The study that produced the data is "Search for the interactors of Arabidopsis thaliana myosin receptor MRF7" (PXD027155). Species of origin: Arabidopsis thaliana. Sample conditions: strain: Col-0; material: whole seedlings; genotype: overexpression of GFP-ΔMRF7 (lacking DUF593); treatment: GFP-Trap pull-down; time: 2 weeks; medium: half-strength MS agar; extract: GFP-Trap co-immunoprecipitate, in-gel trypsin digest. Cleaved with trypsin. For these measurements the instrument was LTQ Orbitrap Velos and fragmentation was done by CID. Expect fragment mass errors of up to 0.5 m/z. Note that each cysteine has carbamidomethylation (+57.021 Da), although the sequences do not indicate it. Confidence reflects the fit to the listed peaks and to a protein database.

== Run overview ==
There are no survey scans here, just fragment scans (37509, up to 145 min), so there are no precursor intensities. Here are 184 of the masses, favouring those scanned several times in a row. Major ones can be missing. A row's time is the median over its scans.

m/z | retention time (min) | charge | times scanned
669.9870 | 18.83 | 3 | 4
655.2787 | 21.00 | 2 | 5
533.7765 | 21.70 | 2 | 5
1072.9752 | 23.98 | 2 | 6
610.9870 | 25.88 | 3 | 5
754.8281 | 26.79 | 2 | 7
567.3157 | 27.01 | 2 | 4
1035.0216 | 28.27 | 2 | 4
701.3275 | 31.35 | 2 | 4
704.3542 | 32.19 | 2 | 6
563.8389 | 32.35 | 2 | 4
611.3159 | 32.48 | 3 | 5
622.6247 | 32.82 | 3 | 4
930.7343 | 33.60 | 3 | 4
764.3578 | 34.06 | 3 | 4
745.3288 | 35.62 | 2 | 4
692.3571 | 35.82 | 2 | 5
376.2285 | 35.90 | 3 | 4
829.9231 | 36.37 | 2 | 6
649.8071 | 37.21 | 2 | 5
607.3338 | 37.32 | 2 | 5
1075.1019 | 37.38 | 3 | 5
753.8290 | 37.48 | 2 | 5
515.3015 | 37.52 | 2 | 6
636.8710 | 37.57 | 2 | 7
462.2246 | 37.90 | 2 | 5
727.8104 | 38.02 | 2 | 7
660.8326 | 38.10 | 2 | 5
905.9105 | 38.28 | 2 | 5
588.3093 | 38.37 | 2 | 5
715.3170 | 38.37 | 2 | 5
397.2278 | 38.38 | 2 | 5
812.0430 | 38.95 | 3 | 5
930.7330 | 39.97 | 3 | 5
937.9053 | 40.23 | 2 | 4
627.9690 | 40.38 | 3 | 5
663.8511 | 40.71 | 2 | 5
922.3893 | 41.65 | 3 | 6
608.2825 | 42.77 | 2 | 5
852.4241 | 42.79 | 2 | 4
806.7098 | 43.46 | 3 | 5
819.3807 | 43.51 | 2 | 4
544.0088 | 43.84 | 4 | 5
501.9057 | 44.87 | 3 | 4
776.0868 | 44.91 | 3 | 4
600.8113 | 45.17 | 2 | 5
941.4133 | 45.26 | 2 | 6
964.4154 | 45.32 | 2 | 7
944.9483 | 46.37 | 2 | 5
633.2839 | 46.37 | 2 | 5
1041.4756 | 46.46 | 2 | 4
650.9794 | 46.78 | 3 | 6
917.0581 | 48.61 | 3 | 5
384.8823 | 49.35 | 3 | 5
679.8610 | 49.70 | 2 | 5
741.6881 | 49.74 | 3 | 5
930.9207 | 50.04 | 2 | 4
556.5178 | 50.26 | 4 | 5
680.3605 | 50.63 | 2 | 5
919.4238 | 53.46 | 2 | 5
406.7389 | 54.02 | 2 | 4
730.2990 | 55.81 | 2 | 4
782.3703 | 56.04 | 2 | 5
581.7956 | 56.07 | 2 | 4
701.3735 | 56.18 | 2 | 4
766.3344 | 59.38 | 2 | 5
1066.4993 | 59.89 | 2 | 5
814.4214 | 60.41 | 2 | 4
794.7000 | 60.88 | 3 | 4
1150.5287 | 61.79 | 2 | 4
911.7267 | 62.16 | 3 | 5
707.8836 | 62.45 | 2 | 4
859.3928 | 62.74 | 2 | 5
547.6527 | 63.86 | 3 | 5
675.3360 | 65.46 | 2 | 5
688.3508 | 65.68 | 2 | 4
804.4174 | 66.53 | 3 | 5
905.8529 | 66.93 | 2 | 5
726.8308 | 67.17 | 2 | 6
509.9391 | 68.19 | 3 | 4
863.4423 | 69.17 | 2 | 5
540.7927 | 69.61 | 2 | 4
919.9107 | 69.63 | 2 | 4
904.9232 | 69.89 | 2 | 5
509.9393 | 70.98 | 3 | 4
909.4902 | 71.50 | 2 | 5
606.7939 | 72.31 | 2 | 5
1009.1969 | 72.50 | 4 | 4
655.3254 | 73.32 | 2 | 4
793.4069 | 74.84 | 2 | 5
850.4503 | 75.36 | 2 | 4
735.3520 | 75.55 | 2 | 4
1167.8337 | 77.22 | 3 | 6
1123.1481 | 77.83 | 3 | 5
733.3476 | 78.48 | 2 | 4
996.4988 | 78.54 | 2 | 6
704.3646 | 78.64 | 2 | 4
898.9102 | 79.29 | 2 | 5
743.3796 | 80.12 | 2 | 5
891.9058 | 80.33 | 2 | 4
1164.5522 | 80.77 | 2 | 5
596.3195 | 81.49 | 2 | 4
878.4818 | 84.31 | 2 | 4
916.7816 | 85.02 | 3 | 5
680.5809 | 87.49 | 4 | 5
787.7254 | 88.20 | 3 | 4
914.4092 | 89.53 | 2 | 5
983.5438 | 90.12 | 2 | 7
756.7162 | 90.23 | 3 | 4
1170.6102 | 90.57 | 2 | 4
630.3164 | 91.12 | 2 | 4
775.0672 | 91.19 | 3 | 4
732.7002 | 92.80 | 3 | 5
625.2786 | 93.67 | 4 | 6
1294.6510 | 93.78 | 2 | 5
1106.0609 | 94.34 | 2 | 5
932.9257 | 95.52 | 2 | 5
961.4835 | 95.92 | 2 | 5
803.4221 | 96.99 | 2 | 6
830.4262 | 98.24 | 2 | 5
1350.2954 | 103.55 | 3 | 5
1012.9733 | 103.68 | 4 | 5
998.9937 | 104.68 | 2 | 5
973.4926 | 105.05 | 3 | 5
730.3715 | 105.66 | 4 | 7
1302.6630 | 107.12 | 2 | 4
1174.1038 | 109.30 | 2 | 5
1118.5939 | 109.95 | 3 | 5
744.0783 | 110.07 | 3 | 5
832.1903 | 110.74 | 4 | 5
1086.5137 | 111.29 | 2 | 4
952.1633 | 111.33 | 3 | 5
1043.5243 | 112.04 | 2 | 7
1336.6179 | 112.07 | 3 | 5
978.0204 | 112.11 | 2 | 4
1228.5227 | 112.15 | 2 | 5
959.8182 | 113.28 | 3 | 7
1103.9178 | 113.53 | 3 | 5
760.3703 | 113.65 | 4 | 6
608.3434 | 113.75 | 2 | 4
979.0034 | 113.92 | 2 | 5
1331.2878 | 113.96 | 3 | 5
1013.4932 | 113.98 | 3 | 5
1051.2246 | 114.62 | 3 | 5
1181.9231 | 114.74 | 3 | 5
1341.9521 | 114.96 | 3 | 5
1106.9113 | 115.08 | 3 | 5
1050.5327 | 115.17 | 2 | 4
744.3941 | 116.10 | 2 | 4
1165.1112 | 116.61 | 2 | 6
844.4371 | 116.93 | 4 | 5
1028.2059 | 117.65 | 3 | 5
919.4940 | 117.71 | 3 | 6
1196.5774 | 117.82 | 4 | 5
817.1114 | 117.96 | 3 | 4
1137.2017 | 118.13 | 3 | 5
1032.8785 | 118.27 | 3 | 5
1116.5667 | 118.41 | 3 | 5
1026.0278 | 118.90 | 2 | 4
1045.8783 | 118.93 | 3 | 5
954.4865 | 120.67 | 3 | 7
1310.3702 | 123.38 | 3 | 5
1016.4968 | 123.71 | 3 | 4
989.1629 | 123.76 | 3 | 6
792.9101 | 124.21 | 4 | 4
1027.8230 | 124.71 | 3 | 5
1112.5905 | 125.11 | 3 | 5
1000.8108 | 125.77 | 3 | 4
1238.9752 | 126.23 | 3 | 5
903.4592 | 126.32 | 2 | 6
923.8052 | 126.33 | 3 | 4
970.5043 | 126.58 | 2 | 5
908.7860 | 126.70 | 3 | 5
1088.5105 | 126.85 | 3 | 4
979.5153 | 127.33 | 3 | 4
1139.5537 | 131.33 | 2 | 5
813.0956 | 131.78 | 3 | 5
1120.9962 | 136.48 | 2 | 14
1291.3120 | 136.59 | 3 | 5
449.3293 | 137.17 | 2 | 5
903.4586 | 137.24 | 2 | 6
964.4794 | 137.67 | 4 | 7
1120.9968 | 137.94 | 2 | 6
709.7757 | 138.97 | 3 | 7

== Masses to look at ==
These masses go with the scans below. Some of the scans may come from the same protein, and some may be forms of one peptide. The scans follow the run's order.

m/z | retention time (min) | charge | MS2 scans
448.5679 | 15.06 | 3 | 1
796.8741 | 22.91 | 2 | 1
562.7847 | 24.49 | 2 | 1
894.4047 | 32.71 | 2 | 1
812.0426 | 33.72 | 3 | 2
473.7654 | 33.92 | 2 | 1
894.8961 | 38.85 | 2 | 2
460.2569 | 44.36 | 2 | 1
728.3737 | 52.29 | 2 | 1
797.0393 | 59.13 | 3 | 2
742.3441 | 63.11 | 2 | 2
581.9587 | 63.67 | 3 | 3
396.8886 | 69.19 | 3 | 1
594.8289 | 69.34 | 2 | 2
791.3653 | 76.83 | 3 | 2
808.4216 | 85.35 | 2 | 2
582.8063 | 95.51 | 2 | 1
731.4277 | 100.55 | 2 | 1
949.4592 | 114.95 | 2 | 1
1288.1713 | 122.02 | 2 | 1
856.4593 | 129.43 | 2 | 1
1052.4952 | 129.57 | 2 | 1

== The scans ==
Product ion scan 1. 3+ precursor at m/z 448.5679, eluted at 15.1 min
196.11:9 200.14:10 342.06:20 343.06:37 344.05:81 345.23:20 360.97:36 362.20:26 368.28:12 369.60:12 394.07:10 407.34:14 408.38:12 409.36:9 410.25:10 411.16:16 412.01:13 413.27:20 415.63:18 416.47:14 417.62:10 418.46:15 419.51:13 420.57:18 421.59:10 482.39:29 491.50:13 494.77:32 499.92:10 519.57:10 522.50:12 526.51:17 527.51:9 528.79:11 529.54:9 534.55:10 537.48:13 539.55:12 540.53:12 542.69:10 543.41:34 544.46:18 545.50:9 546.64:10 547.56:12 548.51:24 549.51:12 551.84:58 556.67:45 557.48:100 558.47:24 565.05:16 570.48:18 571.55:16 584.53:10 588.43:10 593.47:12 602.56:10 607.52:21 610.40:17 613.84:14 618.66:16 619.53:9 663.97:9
Putative IDs:
- QLNSYQQHAVR | 99%
Fragment ions: y9²⁺ (551.84), y8²⁺ (494.77), y4 (482.39), y5 (610.40)

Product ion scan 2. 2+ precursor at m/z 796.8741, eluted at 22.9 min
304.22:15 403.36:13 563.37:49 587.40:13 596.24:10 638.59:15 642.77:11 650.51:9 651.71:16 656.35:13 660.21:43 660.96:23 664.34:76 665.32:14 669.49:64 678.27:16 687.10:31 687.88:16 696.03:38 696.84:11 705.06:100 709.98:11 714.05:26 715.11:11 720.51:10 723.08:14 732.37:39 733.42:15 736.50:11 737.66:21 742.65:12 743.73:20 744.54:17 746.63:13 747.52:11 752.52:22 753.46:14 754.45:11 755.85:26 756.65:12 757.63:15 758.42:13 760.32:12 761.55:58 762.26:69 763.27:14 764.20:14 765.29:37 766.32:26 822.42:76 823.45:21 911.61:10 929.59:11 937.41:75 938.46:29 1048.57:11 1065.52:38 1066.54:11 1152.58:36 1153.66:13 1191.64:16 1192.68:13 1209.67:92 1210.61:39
Putative IDs:
- ALAQGSQDGTTCVER | 99%
Fragment ions: y13²⁺ (705.06), y11 (1209.67), y7 (822.42), y5 (664.34), y8 (937.41), y12²⁺ (669.49), y14²⁺ (761.55), y4 (563.37), y11 isotope (1210.61), y9 (1065.52), y6 (765.29), y10 (1152.58), y8 isotope (938.46), y7 isotope (823.45), y2 (304.22), y5 isotope (665.32), y3 (403.36), b7 (656.35), y10 isotope (1153.66), b10 (929.59), y9 isotope (1066.54)

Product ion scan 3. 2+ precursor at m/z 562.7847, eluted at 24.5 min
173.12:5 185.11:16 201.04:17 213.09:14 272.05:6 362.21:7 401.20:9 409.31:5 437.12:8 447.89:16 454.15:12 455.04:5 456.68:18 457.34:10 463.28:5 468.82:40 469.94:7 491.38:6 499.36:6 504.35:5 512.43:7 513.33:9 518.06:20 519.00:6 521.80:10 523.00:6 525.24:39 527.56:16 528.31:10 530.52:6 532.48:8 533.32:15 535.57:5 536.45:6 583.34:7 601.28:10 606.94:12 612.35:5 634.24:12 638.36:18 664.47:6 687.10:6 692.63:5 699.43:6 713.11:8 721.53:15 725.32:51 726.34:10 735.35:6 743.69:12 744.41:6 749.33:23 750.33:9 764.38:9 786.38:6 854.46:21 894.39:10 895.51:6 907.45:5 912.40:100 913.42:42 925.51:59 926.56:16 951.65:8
Putative IDs:
- VIYDTTQER | 99%
Fragment ions: y7 (912.40), y7 isotope (913.42), y6 (749.33), y7²⁺ (456.68), a2 (185.11), y4 (533.32), b2 (213.09), y5 (634.24), y7-H2O (894.39), y6 isotope (750.33), y8²⁺ (513.33), b4 (491.38), a4 (463.28)

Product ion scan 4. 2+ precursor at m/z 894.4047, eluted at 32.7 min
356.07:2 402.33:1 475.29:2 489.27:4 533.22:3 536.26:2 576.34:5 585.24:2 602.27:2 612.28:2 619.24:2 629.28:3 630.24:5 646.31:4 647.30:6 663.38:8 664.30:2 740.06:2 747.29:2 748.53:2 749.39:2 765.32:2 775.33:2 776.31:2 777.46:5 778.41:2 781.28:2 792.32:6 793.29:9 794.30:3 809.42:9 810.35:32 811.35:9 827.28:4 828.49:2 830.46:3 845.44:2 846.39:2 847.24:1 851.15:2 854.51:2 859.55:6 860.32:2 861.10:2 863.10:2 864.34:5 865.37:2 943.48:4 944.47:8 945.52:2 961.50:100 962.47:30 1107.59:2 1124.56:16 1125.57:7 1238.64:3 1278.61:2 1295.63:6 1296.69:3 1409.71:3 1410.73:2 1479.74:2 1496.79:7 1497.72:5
Putative IDs:
- QYSNGNYPSNSSSLNR | 99%
Fragment ions: y9 (961.50), b7-NH3 (810.35), y9 isotope (962.47), y10 (1124.56), b7-H2O (809.42), b7-NH3 isotope (811.35), y6 (663.38), y9-NH3 (944.47), y14 (1496.79), b6-NH3 (647.30), y12 (1295.63), y7 (777.46), y8 (864.34), y14 isotope (1497.72), y5 (576.34), b7 (827.28), y4 (489.27), y9-H2O (943.48), b5-NH3 (533.22), y11 (1238.64), y13 (1409.71), y12 isotope (1296.69), y15²⁺ (830.46), y9-NH3 isotope (945.52), y13 isotope (1410.73), b6 (664.30), y8 isotope (865.37), y7 isotope (778.41)

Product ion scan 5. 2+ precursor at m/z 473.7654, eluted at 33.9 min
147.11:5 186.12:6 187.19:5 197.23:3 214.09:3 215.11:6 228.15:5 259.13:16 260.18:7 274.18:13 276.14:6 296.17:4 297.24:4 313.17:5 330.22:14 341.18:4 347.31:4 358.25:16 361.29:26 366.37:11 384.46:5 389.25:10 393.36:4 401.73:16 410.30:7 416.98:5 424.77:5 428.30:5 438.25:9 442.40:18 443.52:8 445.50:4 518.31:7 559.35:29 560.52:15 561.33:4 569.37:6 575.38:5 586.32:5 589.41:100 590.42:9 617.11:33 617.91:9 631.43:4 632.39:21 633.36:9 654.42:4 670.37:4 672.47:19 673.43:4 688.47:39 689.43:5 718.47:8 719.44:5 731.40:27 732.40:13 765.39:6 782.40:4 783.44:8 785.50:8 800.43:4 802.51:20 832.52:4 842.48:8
Putative IDs:
- SGNVDITIK | 99%
Fragment ions: y5 (589.41), y6 (688.47), y3 (361.29), y7 (802.51), y7²⁺ (401.73), b4 (358.25), b3 (259.13), a4 (330.22), y5 isotope (590.42), y8-NH3 (842.48), b8-NH3 (783.44), y7-NH3 (785.50), b6-NH3 (569.37), y6 isotope (689.43), b6 (586.32), y1 (147.11), b8 (800.43), b4-NH3 (341.18), b8-H2O (782.40)

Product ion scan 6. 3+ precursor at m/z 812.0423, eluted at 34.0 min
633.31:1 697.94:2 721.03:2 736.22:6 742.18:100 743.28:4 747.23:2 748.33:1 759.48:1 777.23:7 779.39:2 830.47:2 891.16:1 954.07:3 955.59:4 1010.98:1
Putative IDs:
- VPNQHCSQSMANEMALLAYNR | 60%
Fragment ions: b13²⁺ or y13²⁺ (742.18), b6 (736.22)

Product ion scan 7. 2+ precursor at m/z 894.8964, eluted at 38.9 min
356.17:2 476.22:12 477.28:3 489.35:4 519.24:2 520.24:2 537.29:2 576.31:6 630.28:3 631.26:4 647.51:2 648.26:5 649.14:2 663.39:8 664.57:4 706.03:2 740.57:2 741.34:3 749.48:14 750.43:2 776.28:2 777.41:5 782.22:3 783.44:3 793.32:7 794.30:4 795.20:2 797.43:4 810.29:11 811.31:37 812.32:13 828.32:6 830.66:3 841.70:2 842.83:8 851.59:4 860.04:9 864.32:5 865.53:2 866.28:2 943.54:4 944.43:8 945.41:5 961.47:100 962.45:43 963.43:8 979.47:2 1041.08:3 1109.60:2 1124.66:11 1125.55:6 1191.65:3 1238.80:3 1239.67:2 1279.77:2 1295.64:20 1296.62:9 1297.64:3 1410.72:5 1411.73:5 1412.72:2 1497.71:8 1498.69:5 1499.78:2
Compared with scan 4, the neutral mass is about 0.98 Da heavier. Shared peaks include scan 4's y4, y5, y6, y7, y9, y10 and y12.
Putative IDs:
- QYSN(deam)GNYPSNSSSLNR | 70%
- QYSNGN(deam)YPSNSSSLNR | 25%
The doubt is over which residue is modified.
Fragment ions, taking the likeliest candidate: y9 (961.47), y9 isotope (962.45), b7-NH3 (811.31), y12 (1295.64), y14²⁺ (749.48), b7-NH3 isotope (812.32), b4-H2O (476.22), y10 (1124.66), b7-H2O (810.29), y12 isotope (1296.62), y9-NH3 (944.43), y6 (663.39), y14 (1497.71), b7 (828.32), y5 (576.31), y10 isotope (1125.55), y14 isotope (1498.69), b6-NH3 (648.26), y13 (1410.72), y13 isotope (1411.73), y7 (777.41), y9-NH3 isotope (945.41), y6 isotope (664.57), y9-H2O (943.54), y4 (489.35), y13²⁺ (706.03), b6-NH3 isotope (649.14)

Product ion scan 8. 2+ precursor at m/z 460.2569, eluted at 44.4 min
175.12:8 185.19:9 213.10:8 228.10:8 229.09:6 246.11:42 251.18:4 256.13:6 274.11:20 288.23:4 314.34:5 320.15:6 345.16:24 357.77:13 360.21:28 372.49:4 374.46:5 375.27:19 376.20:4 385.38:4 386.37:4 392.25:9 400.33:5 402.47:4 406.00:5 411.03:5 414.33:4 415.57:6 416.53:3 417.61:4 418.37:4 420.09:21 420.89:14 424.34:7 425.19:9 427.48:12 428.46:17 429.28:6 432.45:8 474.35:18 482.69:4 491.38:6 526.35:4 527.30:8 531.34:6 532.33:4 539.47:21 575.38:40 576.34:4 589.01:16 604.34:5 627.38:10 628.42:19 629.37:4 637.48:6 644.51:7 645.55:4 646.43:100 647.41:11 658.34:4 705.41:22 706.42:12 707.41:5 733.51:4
Putative IDs:
- CLATVSLR | 99%
Fragment ions: y6 (646.43), a2 (246.11), y5 (575.38), b3 (345.16), b2 (274.11), y6-H2O (628.42), y3 (375.27), y4 (474.35), y6 isotope (647.41), b5-H2O (527.30), y1 (175.12), b2-H2O (256.13), a6 (604.34), y5 isotope (576.34), y3 isotope (376.20), y2 (288.23)

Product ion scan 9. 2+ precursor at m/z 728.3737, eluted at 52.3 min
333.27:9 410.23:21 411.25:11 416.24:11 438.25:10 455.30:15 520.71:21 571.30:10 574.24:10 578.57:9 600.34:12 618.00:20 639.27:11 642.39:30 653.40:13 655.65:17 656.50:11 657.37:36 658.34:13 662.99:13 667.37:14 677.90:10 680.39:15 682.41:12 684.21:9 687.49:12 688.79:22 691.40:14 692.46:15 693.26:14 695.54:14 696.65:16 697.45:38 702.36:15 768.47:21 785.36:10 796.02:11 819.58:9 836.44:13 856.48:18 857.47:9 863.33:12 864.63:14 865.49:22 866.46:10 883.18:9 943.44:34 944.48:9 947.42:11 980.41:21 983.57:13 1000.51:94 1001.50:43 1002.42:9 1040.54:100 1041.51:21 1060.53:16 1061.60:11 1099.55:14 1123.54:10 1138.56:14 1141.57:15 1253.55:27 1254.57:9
Putative IDs:
- GQETPGEDPLVVSK | 90%
Fragment ions: y10 (1040.54), y9 (943.44), y6 (642.39), y12-NH3 (1253.55), y10²⁺ (520.71), y10 isotope (1041.51), y11 (1141.57), b4 (416.24), b11 (1123.54), y11²⁺ (571.30), y3 (333.27), y12-NH3 isotope (1254.57), y9 isotope (944.48)

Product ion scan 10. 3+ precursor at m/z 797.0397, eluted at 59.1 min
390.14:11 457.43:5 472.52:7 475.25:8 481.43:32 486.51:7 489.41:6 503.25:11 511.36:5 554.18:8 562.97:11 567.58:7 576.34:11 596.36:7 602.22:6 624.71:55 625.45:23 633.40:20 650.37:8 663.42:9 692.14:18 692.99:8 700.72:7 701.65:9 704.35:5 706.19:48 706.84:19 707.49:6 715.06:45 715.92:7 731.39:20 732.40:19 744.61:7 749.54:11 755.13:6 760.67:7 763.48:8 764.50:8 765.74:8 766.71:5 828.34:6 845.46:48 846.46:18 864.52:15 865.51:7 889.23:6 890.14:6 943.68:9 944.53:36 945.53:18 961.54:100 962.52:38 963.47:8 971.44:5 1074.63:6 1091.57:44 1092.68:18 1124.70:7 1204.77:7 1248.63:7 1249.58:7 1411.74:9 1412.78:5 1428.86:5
Putative IDs:
- QPHHLPDYYNYPSNSSSLNR | 90%
Fragment ions: y9 (961.54), b10-H2O²⁺ or b10-NH3²⁺ (624.71), b11²⁺ (715.06), y9 isotope (962.52), y9-NH3 (944.53), y9²⁺ (481.43), b10²⁺ (633.40), y8 (864.52), y10²⁺ (562.97), y5 (576.34), y12²⁺ (701.65), y6 (663.42), b12²⁺ (763.48), y10 (1124.70), b10-NH3 (1248.63), y8 isotope (865.51), b5-NH3 (596.36), b10-NH3 isotope (1249.58), y15²⁺ (889.23), y4 (489.41), b8-NH3 (971.44), b11 (1428.86)

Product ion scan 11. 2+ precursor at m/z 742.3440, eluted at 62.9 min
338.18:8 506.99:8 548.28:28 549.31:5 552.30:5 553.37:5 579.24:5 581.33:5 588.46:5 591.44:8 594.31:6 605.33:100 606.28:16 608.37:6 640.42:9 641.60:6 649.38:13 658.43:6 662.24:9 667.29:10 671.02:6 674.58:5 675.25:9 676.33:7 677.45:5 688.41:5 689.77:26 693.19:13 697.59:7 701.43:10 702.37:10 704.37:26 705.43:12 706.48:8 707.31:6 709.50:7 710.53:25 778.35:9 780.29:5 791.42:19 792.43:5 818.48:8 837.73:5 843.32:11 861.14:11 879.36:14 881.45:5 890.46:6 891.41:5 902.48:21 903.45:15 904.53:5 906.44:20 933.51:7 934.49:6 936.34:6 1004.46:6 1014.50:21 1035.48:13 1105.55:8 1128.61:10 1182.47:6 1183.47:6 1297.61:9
Putative IDs:
- SVDM(ox)EDSVGPLYR | 99%
Fragment ions: y5 (605.33), y4 (548.28), y12-H2O²⁺ (689.77), y6 (704.37), y8 (906.44), y7 (791.42), y5 isotope (606.28), b8 (879.36), y11²⁺ (649.38), b6 (693.19), y9 (1035.48), y6 isotope (705.43), b6-H2O (675.25), y11 (1297.61), y11-H2O²⁺ (640.42), y2 (338.18), b9 (936.34), y10 (1182.47), y10 isotope (1183.47), b7 (780.29), y7 isotope (792.43), y4 isotope (549.31)

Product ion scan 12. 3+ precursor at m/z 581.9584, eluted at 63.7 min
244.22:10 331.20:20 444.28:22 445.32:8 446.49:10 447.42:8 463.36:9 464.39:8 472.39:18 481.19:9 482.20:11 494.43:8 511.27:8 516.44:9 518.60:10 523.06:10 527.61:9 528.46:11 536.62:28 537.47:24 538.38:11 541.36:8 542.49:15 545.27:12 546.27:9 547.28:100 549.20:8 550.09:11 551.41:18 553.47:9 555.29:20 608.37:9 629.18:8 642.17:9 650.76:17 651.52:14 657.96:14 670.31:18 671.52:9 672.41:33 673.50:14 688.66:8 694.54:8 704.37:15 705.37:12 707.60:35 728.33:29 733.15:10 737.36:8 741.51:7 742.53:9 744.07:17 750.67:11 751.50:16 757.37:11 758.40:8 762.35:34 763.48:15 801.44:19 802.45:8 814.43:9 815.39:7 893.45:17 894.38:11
Putative IDs:
- TRWPESGEEVEISPK | 99%
Fragment ions: b12²⁺ (707.60), y6 (672.41), y4 or b3 (444.28), y3 (331.20), y5-H2O (555.29), y7 (801.44), b8²⁺ (472.39), b5 (670.31), b11²⁺ or y12²⁺ (650.76), y13²⁺ (744.07), y6 isotope (673.50), b6 (757.37), y2 (244.22), b7 (814.43), y9²⁺ (494.43), b4 (541.36), y7 isotope (802.45)

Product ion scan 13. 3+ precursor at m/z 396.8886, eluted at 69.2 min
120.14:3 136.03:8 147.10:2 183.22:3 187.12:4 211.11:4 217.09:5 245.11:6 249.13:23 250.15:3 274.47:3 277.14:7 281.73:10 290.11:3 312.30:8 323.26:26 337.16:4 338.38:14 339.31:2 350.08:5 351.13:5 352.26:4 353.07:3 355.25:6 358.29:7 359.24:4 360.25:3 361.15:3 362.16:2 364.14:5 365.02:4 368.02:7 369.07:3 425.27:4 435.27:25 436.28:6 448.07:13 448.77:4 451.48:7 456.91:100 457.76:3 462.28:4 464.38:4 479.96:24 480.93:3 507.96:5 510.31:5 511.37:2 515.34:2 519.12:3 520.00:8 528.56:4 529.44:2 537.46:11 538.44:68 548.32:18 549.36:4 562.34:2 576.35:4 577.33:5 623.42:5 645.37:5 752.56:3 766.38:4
Putative IDs:
- LYCEIHLLK | 99%
Fragment ions: y7²⁺ (456.91), y8²⁺ (538.44), a2 (249.13), b4-H2O (548.32), y7-H2O²⁺ or y7-NH3²⁺ (448.07), imm Y (136.03), b2 (277.14), y4 (510.31), y5 (623.42), b4-H2O isotope (549.36), y6 (752.56), y4 isotope (511.37), y1 (147.10)

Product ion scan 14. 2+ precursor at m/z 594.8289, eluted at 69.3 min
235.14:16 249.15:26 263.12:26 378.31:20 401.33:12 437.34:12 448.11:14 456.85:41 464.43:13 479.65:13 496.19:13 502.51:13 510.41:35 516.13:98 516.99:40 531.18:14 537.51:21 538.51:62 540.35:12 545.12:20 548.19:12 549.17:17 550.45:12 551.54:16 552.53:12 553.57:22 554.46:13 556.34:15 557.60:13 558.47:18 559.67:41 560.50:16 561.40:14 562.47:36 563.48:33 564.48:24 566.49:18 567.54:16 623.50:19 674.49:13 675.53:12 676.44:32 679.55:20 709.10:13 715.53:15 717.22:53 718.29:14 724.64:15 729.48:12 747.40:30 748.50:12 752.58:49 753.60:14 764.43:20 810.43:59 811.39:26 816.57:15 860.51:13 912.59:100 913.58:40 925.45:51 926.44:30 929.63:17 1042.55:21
Same neutral mass as scan 13, in a different charge state and at about the same time. Shared peaks include scan 13's y4, y5, y6, y7²⁺ and y8²⁺.
Putative IDs:
- LYCEIHLLK | 99%
Fragment ions: y7 (912.59), y8²⁺ (538.51), y6 (752.58), y7²⁺ (456.85), y7 isotope (913.58), y4 (510.41), a2 (249.15), b8 (1042.55), y5 (623.50), b7 (929.63), b6 (816.57), y6 isotope (753.60), b3 (437.34)

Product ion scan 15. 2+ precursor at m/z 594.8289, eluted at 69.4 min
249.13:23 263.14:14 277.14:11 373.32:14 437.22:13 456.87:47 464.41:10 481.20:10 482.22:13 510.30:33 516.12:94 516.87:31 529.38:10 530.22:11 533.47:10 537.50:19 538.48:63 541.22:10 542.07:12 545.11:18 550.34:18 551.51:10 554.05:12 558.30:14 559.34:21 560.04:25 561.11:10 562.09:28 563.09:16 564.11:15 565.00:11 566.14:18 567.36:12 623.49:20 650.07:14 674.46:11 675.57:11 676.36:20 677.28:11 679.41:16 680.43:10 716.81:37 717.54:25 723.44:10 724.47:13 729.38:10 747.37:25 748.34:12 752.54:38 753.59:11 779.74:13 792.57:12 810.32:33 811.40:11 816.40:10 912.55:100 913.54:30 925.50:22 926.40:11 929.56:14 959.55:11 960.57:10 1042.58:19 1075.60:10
Same precursor as scan 14 and at about the same time. The peaks in common include scan 14's b7, b8, y4, y5, y6, y7, y7²⁺ and y8²⁺.
Putative IDs:
- LYCEIHLLK | 99%
Fragment ions: y7 (912.55), y8²⁺ (538.48), y7²⁺ (456.87), y6 (752.54), y4 (510.30), y7 isotope (913.54), a2 (249.13), y5 (623.49), b8 (1042.58), b5 (679.41), b7 (929.56), y3 (373.32), b3 (437.22), b2 (277.14), y6 isotope (753.59), y8 (1075.60), b6 (816.40)

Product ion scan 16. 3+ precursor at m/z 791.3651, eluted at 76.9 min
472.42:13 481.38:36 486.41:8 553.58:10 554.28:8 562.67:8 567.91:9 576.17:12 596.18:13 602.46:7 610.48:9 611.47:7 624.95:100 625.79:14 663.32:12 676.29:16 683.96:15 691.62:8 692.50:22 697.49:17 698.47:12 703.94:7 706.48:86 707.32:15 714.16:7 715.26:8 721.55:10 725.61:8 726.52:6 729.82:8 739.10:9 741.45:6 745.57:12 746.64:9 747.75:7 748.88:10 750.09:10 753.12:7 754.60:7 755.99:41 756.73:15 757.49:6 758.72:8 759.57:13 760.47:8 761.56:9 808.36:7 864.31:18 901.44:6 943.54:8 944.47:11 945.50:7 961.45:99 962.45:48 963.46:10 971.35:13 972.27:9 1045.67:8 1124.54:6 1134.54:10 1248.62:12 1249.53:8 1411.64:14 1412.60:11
Relative to scan 10, this peptide measures about 17.02 Da lighter. The peaks in common include that scan's y5, y6, y8, y9, y9²⁺, y10 and y10²⁺. Moved by the same mass, divided by the ion's charge: scan 10's b10²⁺ to 624.95, b11 to 1411.64, b11²⁺ to 706.48.
Putative IDs:
- (pyro)-QPHHLPDYYNYPSNSSSLNR | 99%
Fragment ions: b10²⁺ (624.95), y9 (961.45), b11²⁺ (706.48), y9 isotope (962.45), y9²⁺ (481.38), y8 (864.31), b11-H2O²⁺ (697.49), b6-NH3 or y17³⁺ (676.29), b11 (1411.64), b8 (971.35), b5 (596.18), y5 (576.17), y6 (663.32), b10 (1248.62), b11 isotope (1412.60), y9-NH3 (944.47), b9 (1134.54), b9²⁺ (567.91), b8 isotope (972.27), b8²⁺ (486.41), y10²⁺ (562.67), b10 isotope (1249.53), b7 (808.36), y10 (1124.54)

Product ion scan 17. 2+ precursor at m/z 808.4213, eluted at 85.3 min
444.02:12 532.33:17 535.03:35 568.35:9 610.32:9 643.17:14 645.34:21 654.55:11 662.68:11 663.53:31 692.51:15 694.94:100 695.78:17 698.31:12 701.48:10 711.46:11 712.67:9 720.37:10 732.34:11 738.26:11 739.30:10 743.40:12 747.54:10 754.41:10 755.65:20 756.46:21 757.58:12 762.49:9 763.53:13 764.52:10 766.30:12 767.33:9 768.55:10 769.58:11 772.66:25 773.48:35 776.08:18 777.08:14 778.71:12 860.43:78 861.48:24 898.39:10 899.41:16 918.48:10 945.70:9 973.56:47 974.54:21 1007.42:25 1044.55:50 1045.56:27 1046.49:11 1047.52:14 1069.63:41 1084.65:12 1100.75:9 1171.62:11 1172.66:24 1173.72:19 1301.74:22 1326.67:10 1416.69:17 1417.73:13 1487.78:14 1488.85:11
Putative IDs:
- KADEQALSQLLEDR | 99%
Fragment ions: y7 (860.43), y9 (1044.55), y8 (973.56), y6 (773.48), y9 isotope (1045.56), y7 isotope (861.48), y10 (1172.66), y11 (1301.74), b7 (756.46), y8 isotope (974.54), y5 (645.34), y10 isotope (1173.72), y4 (532.33), y12 (1416.69), y13 (1487.78), y12 isotope (1417.73), b10 (1084.65), b7 isotope (757.58), y13 isotope (1488.85), b12 (1326.67)

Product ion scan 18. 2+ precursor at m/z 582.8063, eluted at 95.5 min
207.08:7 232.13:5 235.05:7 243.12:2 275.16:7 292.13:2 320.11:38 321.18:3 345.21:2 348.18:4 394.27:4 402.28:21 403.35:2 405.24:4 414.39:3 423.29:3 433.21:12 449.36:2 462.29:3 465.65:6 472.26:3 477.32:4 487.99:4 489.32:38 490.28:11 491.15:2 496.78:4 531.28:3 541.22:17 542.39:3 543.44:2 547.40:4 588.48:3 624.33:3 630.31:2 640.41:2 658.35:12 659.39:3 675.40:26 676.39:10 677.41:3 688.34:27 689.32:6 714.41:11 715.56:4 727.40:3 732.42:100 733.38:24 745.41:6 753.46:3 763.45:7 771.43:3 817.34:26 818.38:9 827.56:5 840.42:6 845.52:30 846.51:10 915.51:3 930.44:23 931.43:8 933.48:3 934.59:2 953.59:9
Putative IDs:
- DGFLGSVSGLGR | 99%
Fragment ions: y8 (732.42), b3 (320.11), y5 (489.32), y9 (845.52), y7 (675.40), y8 isotope (733.38), y4 (402.28), b7-H2O or y7-NH3 (658.35), b4 (433.21), y8-H2O (714.41), b5 (490.28), b7 (676.39), y9 isotope (846.51), b8 (763.45), b8-H2O (745.41), y2 (232.13), y9-H2O (827.56), a4 (405.24), y10²⁺ (496.78), y8-H2O isotope (715.56), a5 (462.29), b7 isotope (677.41), y9²⁺ (423.29), b10 (933.48), b10-H2O (915.51), y4 isotope (403.35), a3 (292.13), b5 isotope (491.15), y3 (345.21)

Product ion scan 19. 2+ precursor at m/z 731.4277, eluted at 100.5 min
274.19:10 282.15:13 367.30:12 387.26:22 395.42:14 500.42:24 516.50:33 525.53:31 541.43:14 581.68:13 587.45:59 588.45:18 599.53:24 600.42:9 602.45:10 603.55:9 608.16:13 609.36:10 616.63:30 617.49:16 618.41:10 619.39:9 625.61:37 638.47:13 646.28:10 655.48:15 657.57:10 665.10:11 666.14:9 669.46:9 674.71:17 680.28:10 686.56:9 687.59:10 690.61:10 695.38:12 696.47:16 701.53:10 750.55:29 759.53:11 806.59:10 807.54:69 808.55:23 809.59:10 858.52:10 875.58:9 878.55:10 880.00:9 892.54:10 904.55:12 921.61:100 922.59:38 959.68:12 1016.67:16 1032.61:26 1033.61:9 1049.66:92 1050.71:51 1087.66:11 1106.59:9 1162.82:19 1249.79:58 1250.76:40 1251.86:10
Putative IDs:
- IVSIQNGYSLLVR | 99%
Fragment ions: y8 (921.61), y9 (1049.66), y7 (807.54), y5 (587.45), y11 (1249.79), y9 isotope (1050.71), y11 isotope (1250.76), y8 isotope (922.59), y11²⁺ (625.61), y9-H2O²⁺ (516.50), y9²⁺ (525.53), y11-H2O²⁺ (616.63), y6 (750.55), y9-NH3 (1032.61), y4 (500.42), y7 isotope (808.55), y3 (387.26), y10 (1162.82), y5 isotope (588.45), b6 (655.48), b4-H2O or y7-H2O²⁺ (395.42), b5 (541.43), b6-NH3 (638.47), b7-NH3 (695.38), y8-NH3 (904.55), y2 (274.19), b8-NH3 (858.52), b8 (875.58), y9-NH3 isotope (1033.61)

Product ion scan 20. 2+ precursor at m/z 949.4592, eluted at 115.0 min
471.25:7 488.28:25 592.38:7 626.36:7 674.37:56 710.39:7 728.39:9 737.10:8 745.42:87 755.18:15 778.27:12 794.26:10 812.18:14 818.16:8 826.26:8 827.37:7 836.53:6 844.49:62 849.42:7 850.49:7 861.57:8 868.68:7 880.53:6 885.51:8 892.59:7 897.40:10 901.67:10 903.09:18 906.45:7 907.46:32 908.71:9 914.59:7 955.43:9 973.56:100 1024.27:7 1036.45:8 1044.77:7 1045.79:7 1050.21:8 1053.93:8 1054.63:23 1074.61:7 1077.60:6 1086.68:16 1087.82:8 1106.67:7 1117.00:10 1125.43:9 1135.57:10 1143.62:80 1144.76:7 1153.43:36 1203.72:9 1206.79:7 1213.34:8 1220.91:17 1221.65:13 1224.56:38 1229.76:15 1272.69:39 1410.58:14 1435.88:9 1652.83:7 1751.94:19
Putative IDs:
- AFDEYEGIEVAWNQVK | 99%
Fragment ions: y8 (973.56), y6 (745.42), y10 (1143.62), y7 (844.49), y5 (674.37), y11 (1272.69), b11 (1224.56), b10 (1153.43), b8-H2O (907.46), y4 (488.28), b15 (1751.94), y9 (1086.68), b6 (755.18), b12 (1410.58), b7-H2O (794.26), a8 (897.40), b10-H2O (1135.57), y6-NH3 (728.39), y8-H2O (955.43), y12 (1435.88), b9-H2O (1036.45), y9 isotope (1087.82), b14 (1652.83), y10 isotope (1144.76), y4-NH3 (471.25), b5 (626.36)

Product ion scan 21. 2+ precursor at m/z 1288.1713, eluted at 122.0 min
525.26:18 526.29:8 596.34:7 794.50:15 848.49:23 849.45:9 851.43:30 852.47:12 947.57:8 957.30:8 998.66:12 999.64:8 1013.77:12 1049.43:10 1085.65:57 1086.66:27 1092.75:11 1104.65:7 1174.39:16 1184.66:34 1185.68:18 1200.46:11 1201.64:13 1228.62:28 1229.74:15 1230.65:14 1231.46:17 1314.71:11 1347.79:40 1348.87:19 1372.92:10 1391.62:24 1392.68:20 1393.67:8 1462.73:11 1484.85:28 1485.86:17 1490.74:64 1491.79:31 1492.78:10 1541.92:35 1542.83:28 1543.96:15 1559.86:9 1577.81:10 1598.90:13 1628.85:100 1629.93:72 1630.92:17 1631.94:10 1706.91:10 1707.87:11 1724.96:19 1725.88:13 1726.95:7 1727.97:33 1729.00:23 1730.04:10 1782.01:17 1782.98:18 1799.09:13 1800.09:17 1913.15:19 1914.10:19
Putative IDs:
- DIYSALNAVSGHYVSFGPTAPIPAK | 99%
Fragment ions: y16 (1628.85), y16 isotope (1629.93), b14 (1490.74), y11 (1085.65), y13 (1347.79), y15 (1541.92), y12 (1184.66), y17 (1727.97), b14 isotope (1491.79), y9 (851.43), b12 (1228.62), y14 (1484.85), y15 isotope (1542.83), y11 isotope (1086.66), b13 (1391.62), b8 (848.49), y17 isotope (1729.00), b13 isotope (1392.68), y13 isotope (1348.87), b16 (1724.96), y19 (1913.15), y19 isotope (1914.10), y12 isotope (1185.68), y5 (525.26), y18 isotope (1800.09), y14 isotope (1485.86), y18-NH3 or b17 (1782.01), y23²⁺ (1174.39), b12 isotope (1229.74), y8 (794.50), y18 (1799.09), b16 isotope (1725.88), y9 isotope (852.47), y20²⁺ (1013.77), y10 (998.66), y22²⁺ (1092.75), b15 (1577.81), b16-H2O (1706.91), b8 isotope (849.45), b15-H2O (1559.86), y10 isotope (999.64), b9 (947.57), y5 isotope (526.29), y19²⁺ (957.30), y6 (596.34)

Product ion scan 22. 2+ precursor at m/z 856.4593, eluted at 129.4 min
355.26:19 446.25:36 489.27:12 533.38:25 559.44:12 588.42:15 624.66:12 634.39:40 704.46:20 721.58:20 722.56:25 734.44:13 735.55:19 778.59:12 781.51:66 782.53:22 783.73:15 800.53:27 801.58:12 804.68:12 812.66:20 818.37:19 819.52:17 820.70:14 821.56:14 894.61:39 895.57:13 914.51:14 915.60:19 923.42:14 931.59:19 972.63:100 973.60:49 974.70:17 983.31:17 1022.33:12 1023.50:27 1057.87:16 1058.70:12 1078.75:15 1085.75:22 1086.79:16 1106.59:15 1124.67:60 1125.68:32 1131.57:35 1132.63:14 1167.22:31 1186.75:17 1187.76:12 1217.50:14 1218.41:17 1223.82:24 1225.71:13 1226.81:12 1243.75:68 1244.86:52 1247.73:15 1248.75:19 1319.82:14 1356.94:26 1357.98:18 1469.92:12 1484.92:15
Putative IDs:
- NINFVTELFTSGTLR | 99%
Fragment ions: y7 (781.51), y10 (1124.67), y6 (634.39), y8 (894.61), y4 (446.25), y10 isotope (1125.68), y9 (1023.50), b7-H2O (800.53), y5 (533.38), y11 (1223.82), y7 isotope (782.53), b7 (818.37), b8 (931.59), b11-H2O (1248.75), b9 (1078.75), b5 (588.42), y13 (1484.92), b8-NH3 (914.51), y8 isotope (895.57), b4 (489.27), b7-H2O isotope (801.58)

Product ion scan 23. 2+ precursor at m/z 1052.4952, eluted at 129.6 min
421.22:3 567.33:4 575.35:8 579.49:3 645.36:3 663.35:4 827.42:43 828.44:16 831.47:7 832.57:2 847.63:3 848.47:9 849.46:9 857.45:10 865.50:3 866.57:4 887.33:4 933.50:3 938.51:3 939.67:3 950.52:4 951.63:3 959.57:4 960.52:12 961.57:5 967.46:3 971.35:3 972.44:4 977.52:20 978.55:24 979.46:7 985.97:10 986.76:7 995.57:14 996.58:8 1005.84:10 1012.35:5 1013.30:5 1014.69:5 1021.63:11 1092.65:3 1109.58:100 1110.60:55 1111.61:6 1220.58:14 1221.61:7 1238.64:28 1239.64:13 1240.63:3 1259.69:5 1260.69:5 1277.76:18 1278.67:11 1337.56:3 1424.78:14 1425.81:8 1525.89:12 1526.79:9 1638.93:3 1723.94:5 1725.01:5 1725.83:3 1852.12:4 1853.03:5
Putative IDs:
- GNFFLTWEPGQPYWQPH | 99%
Fragment ions: y9 (1109.58), y9 isotope (1110.60), y6 (827.42), y10 (1238.64), b8-NH3 (978.55), b8-H2O (977.52), b11 (1277.76), y6 isotope (828.44), y11 (1424.78), b8 (995.57), y10-H2O (1220.58), y10 isotope (1239.64), y12 (1525.89), b11 isotope (1278.67), y12 isotope (1526.79), b7-H2O (848.47), y11 isotope (1425.81), b8 isotope (996.58), b8-NH3 isotope (979.46), b14 (1723.94), b11-H2O (1259.69), b14 isotope (1725.01), y4 (567.33), b7 (866.57), b6-NH3 (663.35), y7-NH3 (938.51), y13 (1638.93), b5 (579.49), b9 (1092.65)

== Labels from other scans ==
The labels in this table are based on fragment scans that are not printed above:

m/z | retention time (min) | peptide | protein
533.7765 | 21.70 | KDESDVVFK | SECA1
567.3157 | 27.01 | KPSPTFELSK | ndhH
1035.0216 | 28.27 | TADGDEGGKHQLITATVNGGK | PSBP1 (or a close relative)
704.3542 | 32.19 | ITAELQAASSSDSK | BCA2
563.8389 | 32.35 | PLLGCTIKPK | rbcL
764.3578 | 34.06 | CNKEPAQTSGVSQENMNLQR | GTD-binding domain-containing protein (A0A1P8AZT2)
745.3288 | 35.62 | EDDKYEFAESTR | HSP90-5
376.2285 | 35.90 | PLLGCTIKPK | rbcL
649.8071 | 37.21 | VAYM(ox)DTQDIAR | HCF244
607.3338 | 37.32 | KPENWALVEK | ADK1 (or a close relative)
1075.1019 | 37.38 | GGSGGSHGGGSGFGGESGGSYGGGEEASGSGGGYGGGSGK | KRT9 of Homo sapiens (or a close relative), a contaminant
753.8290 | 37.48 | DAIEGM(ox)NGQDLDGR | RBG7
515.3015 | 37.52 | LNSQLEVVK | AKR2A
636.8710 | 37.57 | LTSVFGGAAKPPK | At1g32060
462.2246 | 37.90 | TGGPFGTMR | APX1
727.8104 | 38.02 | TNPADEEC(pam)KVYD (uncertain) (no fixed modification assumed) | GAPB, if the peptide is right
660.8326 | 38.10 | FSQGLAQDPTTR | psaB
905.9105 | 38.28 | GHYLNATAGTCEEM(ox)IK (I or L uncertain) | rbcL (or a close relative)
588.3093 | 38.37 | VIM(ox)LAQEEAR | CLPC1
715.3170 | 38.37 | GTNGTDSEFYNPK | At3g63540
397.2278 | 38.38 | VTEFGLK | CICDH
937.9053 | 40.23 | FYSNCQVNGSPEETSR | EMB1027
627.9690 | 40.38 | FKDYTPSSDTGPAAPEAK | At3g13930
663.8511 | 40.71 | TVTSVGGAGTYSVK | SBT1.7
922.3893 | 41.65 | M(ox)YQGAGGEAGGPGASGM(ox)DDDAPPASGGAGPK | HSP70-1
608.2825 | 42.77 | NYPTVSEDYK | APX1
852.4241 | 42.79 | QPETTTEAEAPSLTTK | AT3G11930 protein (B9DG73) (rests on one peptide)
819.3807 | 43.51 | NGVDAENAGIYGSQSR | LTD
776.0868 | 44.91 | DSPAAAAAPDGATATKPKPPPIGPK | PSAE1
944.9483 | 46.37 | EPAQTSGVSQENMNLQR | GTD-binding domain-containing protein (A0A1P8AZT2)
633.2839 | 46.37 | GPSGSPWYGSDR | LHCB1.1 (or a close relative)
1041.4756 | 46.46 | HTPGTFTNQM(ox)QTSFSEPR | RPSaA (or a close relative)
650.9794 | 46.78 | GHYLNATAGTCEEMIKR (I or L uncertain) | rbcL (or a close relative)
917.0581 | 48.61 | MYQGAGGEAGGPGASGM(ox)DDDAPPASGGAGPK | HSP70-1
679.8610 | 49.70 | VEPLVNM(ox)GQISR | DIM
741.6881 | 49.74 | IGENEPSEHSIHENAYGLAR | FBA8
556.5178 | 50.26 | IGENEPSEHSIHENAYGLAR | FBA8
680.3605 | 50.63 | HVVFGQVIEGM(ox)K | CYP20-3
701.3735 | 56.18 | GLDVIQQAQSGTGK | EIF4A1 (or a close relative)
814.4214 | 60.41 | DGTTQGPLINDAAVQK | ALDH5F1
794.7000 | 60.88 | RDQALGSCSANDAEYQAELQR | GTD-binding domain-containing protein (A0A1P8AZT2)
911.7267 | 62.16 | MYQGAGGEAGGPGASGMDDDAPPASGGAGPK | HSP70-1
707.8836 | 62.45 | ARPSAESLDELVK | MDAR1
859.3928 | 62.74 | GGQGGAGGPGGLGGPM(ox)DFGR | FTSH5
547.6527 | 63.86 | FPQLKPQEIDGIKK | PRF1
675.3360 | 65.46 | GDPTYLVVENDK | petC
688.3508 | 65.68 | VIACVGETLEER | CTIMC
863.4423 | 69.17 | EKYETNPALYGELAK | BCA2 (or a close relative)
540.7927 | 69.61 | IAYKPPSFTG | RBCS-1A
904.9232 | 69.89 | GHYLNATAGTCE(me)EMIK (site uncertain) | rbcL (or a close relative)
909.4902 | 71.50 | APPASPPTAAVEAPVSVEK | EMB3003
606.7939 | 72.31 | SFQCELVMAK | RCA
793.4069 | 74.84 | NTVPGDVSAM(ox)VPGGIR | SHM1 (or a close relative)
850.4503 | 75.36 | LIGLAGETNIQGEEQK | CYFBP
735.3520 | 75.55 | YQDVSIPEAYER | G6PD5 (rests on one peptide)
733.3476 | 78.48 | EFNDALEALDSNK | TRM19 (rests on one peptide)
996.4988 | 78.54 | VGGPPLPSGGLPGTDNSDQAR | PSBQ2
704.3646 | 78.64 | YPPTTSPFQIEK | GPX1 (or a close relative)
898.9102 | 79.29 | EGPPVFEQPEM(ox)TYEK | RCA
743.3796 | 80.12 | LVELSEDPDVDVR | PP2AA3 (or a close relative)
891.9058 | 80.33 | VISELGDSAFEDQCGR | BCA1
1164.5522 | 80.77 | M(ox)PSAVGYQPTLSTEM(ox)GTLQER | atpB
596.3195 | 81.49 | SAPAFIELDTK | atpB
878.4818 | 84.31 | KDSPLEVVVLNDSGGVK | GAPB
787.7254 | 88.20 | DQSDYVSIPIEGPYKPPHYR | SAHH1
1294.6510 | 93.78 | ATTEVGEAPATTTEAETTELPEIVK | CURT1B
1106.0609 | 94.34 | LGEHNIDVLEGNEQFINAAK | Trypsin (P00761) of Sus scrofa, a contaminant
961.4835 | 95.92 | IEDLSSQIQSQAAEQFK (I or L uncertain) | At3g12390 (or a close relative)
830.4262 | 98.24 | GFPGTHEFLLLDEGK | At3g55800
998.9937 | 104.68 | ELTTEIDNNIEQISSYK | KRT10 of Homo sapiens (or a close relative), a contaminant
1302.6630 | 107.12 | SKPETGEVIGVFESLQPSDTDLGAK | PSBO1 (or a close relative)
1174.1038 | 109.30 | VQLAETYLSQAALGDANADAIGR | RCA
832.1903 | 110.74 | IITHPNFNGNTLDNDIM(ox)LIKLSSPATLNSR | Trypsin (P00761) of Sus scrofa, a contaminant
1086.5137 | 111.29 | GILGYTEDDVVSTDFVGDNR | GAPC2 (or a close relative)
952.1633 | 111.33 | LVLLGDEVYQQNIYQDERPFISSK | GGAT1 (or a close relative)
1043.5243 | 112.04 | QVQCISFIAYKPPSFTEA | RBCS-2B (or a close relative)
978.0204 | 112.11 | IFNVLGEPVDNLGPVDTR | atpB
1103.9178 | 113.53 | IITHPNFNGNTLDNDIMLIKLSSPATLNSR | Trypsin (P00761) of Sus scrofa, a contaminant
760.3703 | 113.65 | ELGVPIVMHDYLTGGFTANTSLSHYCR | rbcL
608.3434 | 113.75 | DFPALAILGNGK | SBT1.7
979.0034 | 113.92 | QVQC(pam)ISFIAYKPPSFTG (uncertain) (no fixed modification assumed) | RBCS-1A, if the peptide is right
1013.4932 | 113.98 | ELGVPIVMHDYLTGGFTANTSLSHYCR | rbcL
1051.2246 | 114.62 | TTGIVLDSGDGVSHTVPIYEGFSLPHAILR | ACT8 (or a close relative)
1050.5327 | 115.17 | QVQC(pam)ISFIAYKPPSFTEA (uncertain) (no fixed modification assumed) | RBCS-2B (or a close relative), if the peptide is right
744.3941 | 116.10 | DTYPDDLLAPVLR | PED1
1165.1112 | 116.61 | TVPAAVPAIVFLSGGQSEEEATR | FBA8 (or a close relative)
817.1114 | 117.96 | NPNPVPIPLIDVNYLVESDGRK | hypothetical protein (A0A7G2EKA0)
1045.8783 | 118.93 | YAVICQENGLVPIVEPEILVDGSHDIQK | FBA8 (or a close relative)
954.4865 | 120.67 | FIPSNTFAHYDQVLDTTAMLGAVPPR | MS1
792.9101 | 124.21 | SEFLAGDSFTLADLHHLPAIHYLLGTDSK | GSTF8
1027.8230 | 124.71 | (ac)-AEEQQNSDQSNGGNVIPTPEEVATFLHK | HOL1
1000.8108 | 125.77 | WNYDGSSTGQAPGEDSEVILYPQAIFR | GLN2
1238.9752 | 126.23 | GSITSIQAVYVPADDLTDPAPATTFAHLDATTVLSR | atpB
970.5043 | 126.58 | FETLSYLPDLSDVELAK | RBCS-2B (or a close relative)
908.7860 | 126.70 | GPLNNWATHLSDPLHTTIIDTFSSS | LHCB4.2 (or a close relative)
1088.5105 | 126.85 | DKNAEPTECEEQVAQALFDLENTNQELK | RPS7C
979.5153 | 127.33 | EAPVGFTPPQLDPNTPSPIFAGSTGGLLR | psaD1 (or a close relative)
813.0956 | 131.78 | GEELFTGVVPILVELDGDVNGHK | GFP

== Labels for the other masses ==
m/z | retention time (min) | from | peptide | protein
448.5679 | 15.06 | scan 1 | QLNSYQQHAVR | At5g02940
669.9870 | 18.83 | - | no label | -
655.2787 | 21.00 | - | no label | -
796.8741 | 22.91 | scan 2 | ALAQGSQDGTTCVER | At1g29660
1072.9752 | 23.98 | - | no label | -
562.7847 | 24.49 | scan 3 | VIYDTTQER | At1g79720 (Q8RX60)
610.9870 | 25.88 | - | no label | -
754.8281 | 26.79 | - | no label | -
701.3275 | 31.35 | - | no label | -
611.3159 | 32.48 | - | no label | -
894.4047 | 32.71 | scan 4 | QYSNGNYPSNSSSLNR | WNK1
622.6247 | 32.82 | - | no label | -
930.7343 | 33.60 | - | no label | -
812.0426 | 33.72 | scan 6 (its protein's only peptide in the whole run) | VPNQHCSQSMANEMALLAYNR (uncertain) | hypothetical protein (A0A7G2ER83), if the peptide is right (rests on one peptide)
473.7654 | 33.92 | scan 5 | SGNVDITIK | WNK1
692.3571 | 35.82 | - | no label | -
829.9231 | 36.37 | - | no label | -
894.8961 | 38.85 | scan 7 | QYSN(deam)GNYPSNSSSLNR (site uncertain) | WNK1
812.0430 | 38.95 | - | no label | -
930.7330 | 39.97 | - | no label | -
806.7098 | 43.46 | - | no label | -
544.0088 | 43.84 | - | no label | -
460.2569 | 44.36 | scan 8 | CLATVSLR | WNK1 (or a close relative)
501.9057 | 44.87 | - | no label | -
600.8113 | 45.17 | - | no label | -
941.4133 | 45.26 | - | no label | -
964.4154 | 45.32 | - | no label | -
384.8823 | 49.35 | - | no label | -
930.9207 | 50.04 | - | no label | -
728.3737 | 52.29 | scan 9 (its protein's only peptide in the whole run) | GQETPGEDPLVVSK | BXL5 (rests on one peptide)
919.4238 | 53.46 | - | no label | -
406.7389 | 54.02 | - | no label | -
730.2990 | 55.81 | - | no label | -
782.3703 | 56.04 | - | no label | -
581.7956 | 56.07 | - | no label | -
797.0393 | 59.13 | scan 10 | QPHHLPDYYNYPSNSSSLNR | WNK1
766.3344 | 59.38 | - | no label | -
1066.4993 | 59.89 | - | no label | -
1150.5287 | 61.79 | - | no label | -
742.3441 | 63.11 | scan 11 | SVDM(ox)EDSVGPLYR | WNK1
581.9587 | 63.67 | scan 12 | TRWPESGEEVEISPK | WNK1
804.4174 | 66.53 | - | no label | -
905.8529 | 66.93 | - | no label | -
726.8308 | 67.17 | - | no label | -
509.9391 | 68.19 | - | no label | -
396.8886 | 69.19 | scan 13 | LYCEIHLLK | WNK1 (or a close relative)
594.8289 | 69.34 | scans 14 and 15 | LYCEIHLLK | WNK1 (or a close relative)
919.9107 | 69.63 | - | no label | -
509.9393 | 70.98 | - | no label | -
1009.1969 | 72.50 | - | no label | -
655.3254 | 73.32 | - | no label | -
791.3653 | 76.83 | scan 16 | (pyro)-QPHHLPDYYNYPSNSSSLNR | WNK1
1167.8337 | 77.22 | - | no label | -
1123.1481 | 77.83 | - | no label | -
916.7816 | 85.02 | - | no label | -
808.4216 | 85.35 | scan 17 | KADEQALSQLLEDR | CAO
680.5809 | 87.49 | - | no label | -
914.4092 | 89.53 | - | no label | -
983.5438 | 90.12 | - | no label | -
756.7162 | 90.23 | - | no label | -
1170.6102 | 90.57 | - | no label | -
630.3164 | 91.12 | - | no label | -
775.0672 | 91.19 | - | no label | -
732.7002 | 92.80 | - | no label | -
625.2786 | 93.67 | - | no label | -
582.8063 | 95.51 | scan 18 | DGFLGSVSGLGR | WNK1
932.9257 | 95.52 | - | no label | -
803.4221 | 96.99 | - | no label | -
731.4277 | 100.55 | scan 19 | IVSIQNGYSLLVR | F19P19.12
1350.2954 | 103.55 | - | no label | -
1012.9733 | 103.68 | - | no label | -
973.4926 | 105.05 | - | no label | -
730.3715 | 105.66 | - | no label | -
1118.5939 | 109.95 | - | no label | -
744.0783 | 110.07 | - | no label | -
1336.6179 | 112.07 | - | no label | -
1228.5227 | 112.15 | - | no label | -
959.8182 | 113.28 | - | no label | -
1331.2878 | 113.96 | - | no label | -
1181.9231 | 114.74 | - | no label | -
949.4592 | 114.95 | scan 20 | AFDEYEGIEVAWNQVK | WNK1 (or a close relative)
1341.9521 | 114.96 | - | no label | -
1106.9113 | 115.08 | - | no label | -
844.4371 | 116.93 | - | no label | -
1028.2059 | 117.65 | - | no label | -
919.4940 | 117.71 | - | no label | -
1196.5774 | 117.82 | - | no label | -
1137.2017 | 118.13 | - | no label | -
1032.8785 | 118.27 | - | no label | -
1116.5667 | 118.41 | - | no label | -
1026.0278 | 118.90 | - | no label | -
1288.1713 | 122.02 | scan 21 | DIYSALNAVSGHYVSFGPTAPIPAK | PSB27-1
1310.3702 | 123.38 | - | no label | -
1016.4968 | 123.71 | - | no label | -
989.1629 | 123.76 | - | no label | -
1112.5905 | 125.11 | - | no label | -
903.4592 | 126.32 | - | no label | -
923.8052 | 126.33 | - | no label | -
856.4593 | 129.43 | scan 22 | NINFVTELFTSGTLR | WNK1
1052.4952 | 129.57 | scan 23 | GNFFLTWEPGQPYWQPH | HCF136
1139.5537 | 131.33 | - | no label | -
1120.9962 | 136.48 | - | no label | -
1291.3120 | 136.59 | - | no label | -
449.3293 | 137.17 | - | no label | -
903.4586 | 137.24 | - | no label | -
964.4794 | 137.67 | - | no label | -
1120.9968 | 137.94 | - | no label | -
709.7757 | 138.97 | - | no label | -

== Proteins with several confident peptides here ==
- Scans 4, 5, 7, 8, 10, 11, 12, 13, 14, 15, 16, 18, 20 and 22: 10 peptides of Serine/threonine-protein kinase WNK1 (WNK1, Q9CAV6). These scans cover residues 41-56, 70-78, 99-113, 262-269, 292-340, 386-394 and 643-669 of its 700 residues. 3 of the peptides could also come from a close relative.